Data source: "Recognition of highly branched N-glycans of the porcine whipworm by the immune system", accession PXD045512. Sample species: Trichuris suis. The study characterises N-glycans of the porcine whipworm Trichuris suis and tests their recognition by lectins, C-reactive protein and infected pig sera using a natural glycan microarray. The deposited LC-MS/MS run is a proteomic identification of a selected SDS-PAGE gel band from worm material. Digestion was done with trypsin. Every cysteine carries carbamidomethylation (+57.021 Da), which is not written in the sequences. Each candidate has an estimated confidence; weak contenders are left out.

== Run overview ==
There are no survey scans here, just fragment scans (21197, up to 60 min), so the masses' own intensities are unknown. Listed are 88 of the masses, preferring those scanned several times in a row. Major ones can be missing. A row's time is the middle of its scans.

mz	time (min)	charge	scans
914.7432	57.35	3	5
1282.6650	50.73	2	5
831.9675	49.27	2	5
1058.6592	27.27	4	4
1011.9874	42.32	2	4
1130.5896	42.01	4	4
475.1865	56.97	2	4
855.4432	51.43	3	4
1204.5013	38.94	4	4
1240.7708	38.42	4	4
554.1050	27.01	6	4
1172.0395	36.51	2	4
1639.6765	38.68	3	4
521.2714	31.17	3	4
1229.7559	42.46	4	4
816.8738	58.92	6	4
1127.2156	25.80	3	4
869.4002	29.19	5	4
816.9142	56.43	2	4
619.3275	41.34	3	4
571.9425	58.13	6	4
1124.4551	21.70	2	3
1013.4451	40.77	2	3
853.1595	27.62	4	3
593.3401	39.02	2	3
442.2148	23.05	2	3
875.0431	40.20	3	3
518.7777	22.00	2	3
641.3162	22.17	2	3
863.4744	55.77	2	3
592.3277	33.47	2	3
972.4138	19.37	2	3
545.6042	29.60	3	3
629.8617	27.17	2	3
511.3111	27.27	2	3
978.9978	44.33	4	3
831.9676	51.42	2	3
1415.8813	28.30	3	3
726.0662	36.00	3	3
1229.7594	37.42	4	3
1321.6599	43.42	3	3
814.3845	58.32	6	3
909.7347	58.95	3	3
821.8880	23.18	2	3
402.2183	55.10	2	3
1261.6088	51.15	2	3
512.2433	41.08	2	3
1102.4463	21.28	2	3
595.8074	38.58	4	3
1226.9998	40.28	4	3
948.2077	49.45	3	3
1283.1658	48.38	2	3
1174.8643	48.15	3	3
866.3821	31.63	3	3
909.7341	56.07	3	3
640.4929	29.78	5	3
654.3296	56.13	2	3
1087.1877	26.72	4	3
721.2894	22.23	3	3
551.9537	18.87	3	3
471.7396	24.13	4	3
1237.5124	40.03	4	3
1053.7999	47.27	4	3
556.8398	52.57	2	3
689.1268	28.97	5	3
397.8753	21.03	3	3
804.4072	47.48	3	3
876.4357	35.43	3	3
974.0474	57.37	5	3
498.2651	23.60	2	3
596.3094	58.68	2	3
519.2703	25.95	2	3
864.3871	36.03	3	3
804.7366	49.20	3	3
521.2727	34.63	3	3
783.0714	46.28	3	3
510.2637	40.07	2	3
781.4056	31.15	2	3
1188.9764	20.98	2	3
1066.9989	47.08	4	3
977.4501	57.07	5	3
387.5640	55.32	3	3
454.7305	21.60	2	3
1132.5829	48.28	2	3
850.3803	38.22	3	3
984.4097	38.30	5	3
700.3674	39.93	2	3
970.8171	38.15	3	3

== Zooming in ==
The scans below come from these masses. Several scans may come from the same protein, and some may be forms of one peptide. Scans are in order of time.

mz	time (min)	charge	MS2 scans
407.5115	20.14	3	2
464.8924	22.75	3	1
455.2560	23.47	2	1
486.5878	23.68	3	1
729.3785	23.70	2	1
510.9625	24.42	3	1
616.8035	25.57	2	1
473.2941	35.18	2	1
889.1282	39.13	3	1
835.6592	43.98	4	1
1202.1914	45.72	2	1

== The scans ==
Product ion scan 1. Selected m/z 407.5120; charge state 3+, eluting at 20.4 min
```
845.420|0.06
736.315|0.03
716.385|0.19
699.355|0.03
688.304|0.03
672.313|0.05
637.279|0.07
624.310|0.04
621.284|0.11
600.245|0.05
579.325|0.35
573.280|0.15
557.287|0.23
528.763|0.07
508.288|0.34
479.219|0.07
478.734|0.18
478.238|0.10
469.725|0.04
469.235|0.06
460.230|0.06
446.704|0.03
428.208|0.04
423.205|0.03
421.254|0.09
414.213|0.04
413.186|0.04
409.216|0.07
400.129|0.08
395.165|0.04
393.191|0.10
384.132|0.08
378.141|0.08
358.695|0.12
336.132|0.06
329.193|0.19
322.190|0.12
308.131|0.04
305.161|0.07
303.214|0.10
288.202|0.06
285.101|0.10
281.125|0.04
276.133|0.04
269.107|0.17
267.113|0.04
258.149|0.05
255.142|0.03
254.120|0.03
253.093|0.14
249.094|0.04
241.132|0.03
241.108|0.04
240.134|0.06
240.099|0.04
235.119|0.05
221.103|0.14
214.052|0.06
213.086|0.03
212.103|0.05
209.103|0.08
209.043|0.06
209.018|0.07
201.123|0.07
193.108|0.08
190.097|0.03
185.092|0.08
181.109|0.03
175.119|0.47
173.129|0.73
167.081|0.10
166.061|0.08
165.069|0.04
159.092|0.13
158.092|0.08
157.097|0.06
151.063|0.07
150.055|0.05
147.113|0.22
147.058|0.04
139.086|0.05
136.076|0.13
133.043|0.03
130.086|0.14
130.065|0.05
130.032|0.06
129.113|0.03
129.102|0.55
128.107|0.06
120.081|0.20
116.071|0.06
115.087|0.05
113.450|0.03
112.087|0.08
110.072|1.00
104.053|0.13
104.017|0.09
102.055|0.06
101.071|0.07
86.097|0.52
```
Peptide call: unidentified

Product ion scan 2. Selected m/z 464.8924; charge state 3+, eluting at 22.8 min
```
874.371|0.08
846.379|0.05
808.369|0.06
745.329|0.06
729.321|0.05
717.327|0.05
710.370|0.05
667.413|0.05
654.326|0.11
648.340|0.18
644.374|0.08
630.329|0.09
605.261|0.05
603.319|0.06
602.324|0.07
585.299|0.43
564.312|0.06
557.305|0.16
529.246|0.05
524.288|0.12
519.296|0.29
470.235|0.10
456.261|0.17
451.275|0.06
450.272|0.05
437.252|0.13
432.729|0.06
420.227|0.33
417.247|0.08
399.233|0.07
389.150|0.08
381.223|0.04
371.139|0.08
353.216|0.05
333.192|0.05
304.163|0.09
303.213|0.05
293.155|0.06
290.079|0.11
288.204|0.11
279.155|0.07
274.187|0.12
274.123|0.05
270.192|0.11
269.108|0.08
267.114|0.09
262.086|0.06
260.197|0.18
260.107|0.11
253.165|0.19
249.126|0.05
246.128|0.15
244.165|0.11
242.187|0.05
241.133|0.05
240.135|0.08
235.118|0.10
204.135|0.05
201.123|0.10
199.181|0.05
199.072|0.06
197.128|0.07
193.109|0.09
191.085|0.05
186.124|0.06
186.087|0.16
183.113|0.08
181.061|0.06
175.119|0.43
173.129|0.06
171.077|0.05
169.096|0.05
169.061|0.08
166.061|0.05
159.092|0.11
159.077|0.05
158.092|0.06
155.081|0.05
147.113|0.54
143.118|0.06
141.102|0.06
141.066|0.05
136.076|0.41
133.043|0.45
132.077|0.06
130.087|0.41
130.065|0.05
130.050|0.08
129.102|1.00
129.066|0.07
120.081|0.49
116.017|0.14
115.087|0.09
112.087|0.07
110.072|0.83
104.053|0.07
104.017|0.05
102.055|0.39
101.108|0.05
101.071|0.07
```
Peptide call: LREGECEVCIK
Posterior probability: 99%
Peak assignments: 147.113: y1, 260.197: y2, 420.227: y3, 519.296: y4, 648.340: y5, 808.369: y6, 270.192: b2, 399.233: b3, 456.261: b4, 585.299: b5, 293.155: b5²⁺, 745.329: b6, 874.371: b7, 129.102: y1-H2O, 130.087: y1-NH3, 242.187: y2-H2O, 630.329: y5-H2O, 253.165: b2-NH3, 381.223: b3-H2O, 557.305: a5, 846.379: a7, 371.139: internal-CEV-H2O, 389.150: internal-CEV, 101.108: immonium K, 102.055: immonium E, 112.087: immonium R-NH3, 133.043: immonium C(cam)

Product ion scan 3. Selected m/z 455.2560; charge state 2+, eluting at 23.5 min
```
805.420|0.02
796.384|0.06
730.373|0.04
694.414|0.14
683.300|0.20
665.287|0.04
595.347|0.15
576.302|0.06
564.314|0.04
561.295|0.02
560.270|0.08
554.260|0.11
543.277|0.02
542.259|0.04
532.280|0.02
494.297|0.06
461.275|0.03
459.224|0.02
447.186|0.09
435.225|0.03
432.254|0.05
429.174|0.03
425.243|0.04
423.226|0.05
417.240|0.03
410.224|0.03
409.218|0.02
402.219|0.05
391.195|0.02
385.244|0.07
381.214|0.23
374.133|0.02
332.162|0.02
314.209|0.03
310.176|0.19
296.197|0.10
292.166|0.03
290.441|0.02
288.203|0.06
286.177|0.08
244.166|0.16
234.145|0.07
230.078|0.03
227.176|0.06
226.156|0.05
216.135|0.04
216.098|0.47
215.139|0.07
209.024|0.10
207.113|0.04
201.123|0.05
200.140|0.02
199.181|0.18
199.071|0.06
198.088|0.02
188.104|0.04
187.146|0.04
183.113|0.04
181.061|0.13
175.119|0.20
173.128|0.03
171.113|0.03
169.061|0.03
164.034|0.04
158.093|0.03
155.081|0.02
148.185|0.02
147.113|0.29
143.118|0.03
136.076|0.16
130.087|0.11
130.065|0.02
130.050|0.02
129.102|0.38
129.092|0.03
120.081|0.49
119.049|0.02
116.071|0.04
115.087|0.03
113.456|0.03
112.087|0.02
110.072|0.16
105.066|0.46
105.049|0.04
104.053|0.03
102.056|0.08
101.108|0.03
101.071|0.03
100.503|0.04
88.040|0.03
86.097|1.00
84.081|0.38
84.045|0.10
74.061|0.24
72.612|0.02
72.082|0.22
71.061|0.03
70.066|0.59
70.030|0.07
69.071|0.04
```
Peptide call: SQVTIAYK
Posterior probability: 99%
Peak assignments: 147.113: y1, 310.176: y2, 381.214: y3, 494.297: y4, 595.347: y5, 694.414: y6, 216.098: b2, 129.102: y1-H2O, 130.087: y1-NH3, 292.166: y2-H2O, 198.088: b2-H2O, 199.071: b2-NH3, 188.104: a2, 286.177: internal-TIA, 296.197: internal-VTI-H2O, 314.209: internal-VTI, 385.244: internal-VTIA, 72.082: immonium V, 74.061: immonium T, 84.045: immonium Q-NH3, 84.081: immonium K-NH3, 86.097: immonium L/I, 101.071: immonium Q, 101.108: immonium K, 136.076: immonium Y

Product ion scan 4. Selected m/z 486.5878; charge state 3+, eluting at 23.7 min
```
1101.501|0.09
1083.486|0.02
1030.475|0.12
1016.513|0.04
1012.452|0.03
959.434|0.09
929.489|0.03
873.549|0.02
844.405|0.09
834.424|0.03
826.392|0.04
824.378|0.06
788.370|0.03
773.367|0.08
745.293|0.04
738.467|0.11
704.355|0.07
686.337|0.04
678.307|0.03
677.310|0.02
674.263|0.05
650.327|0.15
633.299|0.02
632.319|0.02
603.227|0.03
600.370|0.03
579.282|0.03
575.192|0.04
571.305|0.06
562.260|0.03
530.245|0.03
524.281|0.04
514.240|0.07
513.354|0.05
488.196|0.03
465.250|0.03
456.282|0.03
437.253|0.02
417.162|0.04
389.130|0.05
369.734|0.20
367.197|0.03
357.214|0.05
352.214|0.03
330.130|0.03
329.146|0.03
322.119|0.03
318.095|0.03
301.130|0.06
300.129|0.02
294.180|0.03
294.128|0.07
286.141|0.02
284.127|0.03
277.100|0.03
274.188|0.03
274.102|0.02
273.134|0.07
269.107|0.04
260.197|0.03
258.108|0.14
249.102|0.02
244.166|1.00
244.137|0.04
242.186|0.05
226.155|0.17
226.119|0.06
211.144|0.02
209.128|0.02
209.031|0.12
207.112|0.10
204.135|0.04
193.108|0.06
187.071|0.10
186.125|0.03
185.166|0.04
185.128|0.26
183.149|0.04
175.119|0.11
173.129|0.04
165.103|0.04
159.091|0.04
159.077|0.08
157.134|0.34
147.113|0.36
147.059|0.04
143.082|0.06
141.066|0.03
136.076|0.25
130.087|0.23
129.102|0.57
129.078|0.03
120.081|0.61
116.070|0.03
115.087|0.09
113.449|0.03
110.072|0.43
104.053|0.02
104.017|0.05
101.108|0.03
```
Peptide call: IAADASDDVIKDPK
Posterior probability: 90%
Peak assignments: 147.113: y1, 244.166: y2, 600.370: y5, 929.489: y8, 465.250: y8²⁺, 1016.513: y9, 185.128: b2, 129.102: y1-H2O, 130.087: y1-NH3, 226.155: y2-H2O, 157.134: a2, 258.108: internal-AAD, 274.102: internal-DAS, 318.095: internal-SDD, 329.146: internal-AADA, 330.130: internal-DDV, 357.214: internal-IKD, 389.130: internal-DASD, 417.162: internal-SDDV, 456.282: internal-DVIK, 101.108: immonium K

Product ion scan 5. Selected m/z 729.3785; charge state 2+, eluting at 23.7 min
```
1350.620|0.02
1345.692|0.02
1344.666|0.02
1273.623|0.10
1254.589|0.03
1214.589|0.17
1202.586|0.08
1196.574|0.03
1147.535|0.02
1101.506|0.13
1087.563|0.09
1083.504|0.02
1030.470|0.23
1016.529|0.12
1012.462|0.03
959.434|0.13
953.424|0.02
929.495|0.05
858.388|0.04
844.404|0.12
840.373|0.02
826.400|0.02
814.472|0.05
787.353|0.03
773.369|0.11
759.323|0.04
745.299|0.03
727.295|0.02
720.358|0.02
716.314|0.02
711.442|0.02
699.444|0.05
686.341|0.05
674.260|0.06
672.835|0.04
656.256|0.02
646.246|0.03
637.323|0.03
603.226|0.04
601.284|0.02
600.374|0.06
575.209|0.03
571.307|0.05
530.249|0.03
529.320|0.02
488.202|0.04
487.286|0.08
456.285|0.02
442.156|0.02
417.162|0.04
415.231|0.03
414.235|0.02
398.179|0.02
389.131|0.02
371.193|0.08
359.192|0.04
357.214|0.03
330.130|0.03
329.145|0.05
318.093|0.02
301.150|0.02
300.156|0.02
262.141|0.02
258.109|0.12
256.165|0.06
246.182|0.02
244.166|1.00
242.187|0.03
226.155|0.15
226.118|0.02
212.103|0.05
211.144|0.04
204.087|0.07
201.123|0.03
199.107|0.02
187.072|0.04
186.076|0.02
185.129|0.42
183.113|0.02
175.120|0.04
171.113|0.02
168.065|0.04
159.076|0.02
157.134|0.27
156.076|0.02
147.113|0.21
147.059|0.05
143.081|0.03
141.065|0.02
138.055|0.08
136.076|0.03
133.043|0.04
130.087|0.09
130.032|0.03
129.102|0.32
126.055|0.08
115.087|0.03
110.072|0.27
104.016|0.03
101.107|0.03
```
Same neutral mass as scan 4, in a different charge state and at about the same time. Shared peaks include scan 4's b2, y1, y2, y5, y8 and y9.
Peptide call: IAADASDDVIKDPK
Posterior probability: 99%
Peak assignments: 147.113: y1, 244.166: y2, 359.192: y3, 487.286: y4, 600.374: y5, 699.444: y6, 814.472: y7, 929.495: y8, 1016.529: y9, 1087.563: y10, 1202.586: y11, 1273.623: y12, 637.323: y12²⁺, 1344.666: y13, 672.835: y13²⁺, 185.129: b2, 256.165: b3, 371.193: b4, 759.323: b8, 858.388: b9, 1214.589: b12, 129.102: y1-H2O, 130.087: y1-NH3, 226.155: y2-H2O, 840.373: b9-H2O, 1196.574: b12-H2O, 157.134: a2, 115.087: internal-AA-CO, 141.065: internal-AS-H2O, 143.081: internal-AA, 159.076: internal-AS, 187.072: internal-AD, 242.187: internal-IK, 258.109: internal-AAD, 318.093: internal-SDD, 329.145: internal-AADA, 330.130: internal-DDV, 357.214: internal-IKD, 389.131: internal-DASD, 417.162: internal-SDDV, 456.285: internal-DVIK, 101.107: immonium K

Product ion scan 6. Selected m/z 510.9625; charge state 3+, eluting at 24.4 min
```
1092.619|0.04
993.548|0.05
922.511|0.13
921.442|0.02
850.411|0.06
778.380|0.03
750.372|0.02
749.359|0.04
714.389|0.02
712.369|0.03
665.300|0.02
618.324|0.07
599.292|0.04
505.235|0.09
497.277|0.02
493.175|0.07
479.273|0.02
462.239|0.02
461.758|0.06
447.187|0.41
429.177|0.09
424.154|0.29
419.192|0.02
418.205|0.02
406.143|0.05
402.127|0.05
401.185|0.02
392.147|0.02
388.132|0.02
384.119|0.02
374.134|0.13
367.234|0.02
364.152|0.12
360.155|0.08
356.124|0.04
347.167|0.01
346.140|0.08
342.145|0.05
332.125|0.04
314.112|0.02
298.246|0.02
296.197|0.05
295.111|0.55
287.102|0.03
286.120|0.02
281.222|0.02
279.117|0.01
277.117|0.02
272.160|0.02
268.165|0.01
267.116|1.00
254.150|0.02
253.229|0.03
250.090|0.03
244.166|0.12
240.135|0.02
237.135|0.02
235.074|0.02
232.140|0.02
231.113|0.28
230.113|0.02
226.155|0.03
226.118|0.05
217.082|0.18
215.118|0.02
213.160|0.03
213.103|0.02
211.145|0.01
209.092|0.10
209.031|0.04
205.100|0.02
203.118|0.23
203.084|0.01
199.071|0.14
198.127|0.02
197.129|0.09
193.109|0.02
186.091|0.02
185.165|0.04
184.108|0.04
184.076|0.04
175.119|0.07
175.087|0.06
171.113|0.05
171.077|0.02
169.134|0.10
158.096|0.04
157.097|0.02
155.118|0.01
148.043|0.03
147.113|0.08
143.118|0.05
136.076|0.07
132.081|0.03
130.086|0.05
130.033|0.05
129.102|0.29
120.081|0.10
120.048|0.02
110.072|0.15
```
Peptide call: NKPVVAPLLHTEGR
Posterior probability: 90%
Peak assignments: 175.119: y1, 232.140: y2, 599.292: y5, 712.369: y6, 922.511: y8, 461.758: y8²⁺, 993.548: y9, 497.277: y9²⁺, 1092.619: y10, 226.118: b2-NH3, 110.072: immonium H
Another precursor seems to contribute: VATMLSAGDR, 2+, precursor 510.76. Ions: 171.113: b2, 272.160: b3, 347.167: y3, 418.205: y4, 505.235: y5, 618.324: y6, 749.359: y7, 850.411: y8, 921.442: y9

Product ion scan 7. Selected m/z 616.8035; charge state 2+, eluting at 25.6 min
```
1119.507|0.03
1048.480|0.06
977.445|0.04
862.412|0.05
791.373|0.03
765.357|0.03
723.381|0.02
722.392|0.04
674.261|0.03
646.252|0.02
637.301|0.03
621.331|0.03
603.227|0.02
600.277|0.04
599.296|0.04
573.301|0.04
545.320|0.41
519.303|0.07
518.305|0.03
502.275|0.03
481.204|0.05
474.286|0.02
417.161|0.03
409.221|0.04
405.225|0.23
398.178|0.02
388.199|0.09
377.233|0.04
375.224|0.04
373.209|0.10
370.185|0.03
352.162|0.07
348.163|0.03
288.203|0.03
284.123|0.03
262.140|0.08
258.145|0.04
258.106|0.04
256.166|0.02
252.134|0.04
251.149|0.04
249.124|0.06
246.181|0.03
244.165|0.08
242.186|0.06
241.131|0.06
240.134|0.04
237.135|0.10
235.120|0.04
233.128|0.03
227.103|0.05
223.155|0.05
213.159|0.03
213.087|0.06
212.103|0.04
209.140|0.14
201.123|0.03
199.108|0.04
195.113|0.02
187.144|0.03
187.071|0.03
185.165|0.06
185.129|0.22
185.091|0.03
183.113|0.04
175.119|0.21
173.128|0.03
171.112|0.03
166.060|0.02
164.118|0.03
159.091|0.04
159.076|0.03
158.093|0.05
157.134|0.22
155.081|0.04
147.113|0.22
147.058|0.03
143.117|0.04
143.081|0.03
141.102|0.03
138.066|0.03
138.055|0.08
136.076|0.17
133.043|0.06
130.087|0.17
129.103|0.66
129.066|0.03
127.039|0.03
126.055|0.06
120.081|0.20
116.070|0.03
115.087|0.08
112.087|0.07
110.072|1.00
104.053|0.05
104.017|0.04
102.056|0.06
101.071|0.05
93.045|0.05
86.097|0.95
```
Relative to scan 4, this peptide measures about 225.15 Da lighter. Shared peaks include that scan's b2. Moved by the same mass: that scan's y5 to 375.224 (y3 here), y9 to 791.373 (y7 here).
Peptide call: IAADASDDVIKD
Posterior probability: 90%
Peak assignments: 262.140: y2, 375.224: y3, 474.286: y4, 791.373: y7, 862.412: y8, 977.445: y9, 1048.480: y10, 1119.507: y11, 185.129: b2, 256.166: b3, 157.134: a2, 258.106: internal-AAD, 417.161: internal-SDDV, 86.097: immonium L/I

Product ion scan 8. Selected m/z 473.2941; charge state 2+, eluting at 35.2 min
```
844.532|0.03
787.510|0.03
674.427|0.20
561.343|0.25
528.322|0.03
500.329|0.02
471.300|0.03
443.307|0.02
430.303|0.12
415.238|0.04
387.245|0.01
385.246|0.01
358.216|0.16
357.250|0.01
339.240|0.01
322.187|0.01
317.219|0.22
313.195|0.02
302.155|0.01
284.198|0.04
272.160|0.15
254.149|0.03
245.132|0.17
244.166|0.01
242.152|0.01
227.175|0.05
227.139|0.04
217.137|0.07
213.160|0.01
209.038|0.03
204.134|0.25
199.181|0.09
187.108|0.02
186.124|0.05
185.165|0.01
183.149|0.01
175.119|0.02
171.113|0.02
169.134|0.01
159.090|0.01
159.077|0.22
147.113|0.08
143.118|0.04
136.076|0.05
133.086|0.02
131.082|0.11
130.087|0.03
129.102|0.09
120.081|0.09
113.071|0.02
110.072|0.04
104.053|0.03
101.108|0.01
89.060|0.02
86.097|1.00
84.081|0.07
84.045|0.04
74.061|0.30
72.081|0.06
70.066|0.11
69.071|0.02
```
Peptide call: TGLIMLLGK
Posterior probability: 99%
Peak assignments: 147.113: y1, 204.134: y2, 317.219: y3, 430.303: y4, 561.343: y5, 674.427: y6, 787.510: y7, 844.532: y8, 159.077: b2, 272.160: b3, 385.246: b4, 129.102: y1-H2O, 130.087: y1-NH3, 186.124: y2-H2O, 187.108: y2-NH3, 254.149: b3-H2O, 74.061: a1, 131.082: a2, 244.166: a3, 357.250: a4, 143.118: internal-GL-CO, 171.113: internal-GL, 199.181: internal-LI-CO, 217.137: internal-IM-CO, 227.175: internal-LI, 245.132: internal-IM, 284.198: internal-GLI, 358.216: internal-LIM, 415.238: internal-GLIM, 471.300: internal-LIML, 84.081: immonium K-NH3, 86.097: immonium L/I, 101.108: immonium K, 104.053: immonium M

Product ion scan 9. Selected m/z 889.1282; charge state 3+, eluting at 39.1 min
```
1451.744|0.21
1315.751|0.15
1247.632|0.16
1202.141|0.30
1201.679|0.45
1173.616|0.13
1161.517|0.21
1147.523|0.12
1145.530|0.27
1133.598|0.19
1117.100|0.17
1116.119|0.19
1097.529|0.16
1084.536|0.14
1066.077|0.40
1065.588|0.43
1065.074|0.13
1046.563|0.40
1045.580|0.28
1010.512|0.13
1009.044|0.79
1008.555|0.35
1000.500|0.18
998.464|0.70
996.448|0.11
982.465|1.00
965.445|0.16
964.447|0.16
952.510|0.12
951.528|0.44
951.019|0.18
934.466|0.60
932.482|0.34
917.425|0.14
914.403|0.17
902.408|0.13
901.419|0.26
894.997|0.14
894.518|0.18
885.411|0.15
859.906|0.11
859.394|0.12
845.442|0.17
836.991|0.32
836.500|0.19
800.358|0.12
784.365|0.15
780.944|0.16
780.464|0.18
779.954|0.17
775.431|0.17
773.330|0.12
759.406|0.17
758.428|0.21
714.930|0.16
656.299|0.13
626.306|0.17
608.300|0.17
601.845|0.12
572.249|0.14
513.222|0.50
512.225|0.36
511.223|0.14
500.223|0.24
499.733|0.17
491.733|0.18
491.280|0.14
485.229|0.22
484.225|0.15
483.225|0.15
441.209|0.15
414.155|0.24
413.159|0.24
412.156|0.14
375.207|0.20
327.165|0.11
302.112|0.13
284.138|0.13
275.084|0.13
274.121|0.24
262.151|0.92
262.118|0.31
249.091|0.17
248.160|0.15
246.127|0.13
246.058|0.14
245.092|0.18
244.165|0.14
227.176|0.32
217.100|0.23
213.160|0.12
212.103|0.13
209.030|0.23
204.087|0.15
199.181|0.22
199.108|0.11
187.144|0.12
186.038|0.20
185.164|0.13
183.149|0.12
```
Peptide call: unknown

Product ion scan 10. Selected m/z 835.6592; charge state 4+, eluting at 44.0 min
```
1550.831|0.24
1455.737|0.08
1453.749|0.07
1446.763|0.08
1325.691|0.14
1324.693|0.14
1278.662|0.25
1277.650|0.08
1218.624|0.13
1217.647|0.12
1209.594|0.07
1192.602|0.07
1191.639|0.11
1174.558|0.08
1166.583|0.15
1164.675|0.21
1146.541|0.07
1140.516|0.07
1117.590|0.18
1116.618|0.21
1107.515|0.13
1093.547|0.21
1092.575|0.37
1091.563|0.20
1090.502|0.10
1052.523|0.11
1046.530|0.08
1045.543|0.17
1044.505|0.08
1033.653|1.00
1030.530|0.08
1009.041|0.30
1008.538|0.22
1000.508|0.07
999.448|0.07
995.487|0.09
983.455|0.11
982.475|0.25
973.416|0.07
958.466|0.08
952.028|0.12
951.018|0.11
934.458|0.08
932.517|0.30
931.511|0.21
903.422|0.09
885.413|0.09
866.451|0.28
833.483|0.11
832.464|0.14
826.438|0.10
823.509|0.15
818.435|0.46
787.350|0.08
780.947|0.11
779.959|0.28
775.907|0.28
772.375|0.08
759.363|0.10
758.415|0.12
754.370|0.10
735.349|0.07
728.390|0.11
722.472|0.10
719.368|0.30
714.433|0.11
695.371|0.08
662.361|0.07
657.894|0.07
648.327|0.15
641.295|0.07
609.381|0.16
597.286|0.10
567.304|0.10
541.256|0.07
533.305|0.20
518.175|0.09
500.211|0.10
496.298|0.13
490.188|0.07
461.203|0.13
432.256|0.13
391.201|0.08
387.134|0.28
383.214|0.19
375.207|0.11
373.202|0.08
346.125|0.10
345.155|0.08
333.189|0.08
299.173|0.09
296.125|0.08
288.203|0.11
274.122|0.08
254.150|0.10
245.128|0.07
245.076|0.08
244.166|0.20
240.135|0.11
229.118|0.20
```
Peptide call: VTASDQGLMFGYATDETPECMPLTLLLAHR via the M+2 peak
Posterior probability: 90%
Peak assignments: 383.214: y3, 496.298: y4, 609.381: y5, 722.472: y6, 823.509: y7, 1033.653: y9, 1164.675: y10, 1453.749: y12, 1550.831: y13, 775.907: y13²⁺, 826.438: y14²⁺, 772.375: b8, 903.422: b9, 1107.515: b11, 1209.594: y21-NH3²⁺, 254.150: b3-H2O, 641.295: b7-H2O, 754.370: b8-H2O, 885.413: b9-H2O, 1090.502: b11-NH3, 244.166: a3, 299.173: internal-QGL, 346.125: internal-TDE, 387.134: internal-PEC, 518.175: internal-PECM

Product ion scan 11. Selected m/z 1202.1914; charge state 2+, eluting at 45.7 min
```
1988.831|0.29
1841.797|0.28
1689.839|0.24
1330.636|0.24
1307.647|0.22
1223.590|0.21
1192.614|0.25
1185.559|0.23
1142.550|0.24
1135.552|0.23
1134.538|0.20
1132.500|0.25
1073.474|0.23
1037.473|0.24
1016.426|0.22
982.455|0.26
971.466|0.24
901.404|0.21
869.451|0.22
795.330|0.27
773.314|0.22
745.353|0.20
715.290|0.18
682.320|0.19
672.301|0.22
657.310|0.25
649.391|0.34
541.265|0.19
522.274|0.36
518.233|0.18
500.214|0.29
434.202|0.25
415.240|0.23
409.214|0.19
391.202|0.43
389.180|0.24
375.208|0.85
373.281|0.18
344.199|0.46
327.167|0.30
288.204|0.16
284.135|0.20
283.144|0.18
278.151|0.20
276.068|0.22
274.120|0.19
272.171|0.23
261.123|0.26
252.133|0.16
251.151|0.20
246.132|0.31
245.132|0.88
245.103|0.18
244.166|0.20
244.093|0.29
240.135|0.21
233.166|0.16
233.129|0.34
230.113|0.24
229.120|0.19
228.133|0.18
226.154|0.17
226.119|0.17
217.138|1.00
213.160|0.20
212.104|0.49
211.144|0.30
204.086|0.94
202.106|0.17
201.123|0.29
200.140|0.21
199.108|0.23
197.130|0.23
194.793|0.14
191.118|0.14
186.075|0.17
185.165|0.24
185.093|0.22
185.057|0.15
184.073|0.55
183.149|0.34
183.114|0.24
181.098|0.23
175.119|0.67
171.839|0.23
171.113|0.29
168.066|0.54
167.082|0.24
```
Peptide call: no reliable match

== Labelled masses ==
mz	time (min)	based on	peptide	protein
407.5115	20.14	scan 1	unlabelled	-
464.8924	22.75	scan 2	LREGECEVCIK	Mesencephalic astrocyte-derived neurotrophic factor homolog (A0A085N177)
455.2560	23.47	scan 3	SQVTIAYK	S-adenosylmethionine synthase (A0A085LVS6)
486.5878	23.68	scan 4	IAADASDDVIKDPK	Mesencephalic astrocyte-derived neurotrophic factor homolog (A0A085N177)
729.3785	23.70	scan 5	IAADASDDVIKDPK	Mesencephalic astrocyte-derived neurotrophic factor homolog (A0A085N177)
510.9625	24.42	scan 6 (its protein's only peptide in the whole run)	NKPVVAPLLHTEGR	procollagen-lysine 5-dioxygenase (A0A085NB86) (rests on one peptide)
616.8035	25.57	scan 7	IAADASDDVIKD	Mesencephalic astrocyte-derived neurotrophic factor homolog (A0A085N177)
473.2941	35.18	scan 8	TGLIMLLGK	S-adenosylmethionine synthase (A0A085LVS6)
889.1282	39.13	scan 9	unlabelled	-
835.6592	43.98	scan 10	VTASDQGLMFGYATDETPECMPLTLLLAHR via the M+2 peak	S-adenosylmethionine synthase (A0A085LVS6)
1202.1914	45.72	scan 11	unlabelled	-

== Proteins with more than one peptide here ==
- Scans 2, 4, 5 and 7: 3 peptides of Mesencephalic astrocyte-derived neurotrophic factor homolog (M514_24600, A0A085N177). These scans cover residues 20-30 and 35-48 of its 170 residues.
- Scans 3, 8 and 10: 3 peptides of S-adenosylmethionine synthase (M513_10014, A0A085LVS6). These scans cover residues 77-85, 141-170 and 193-200 of its 421 residues.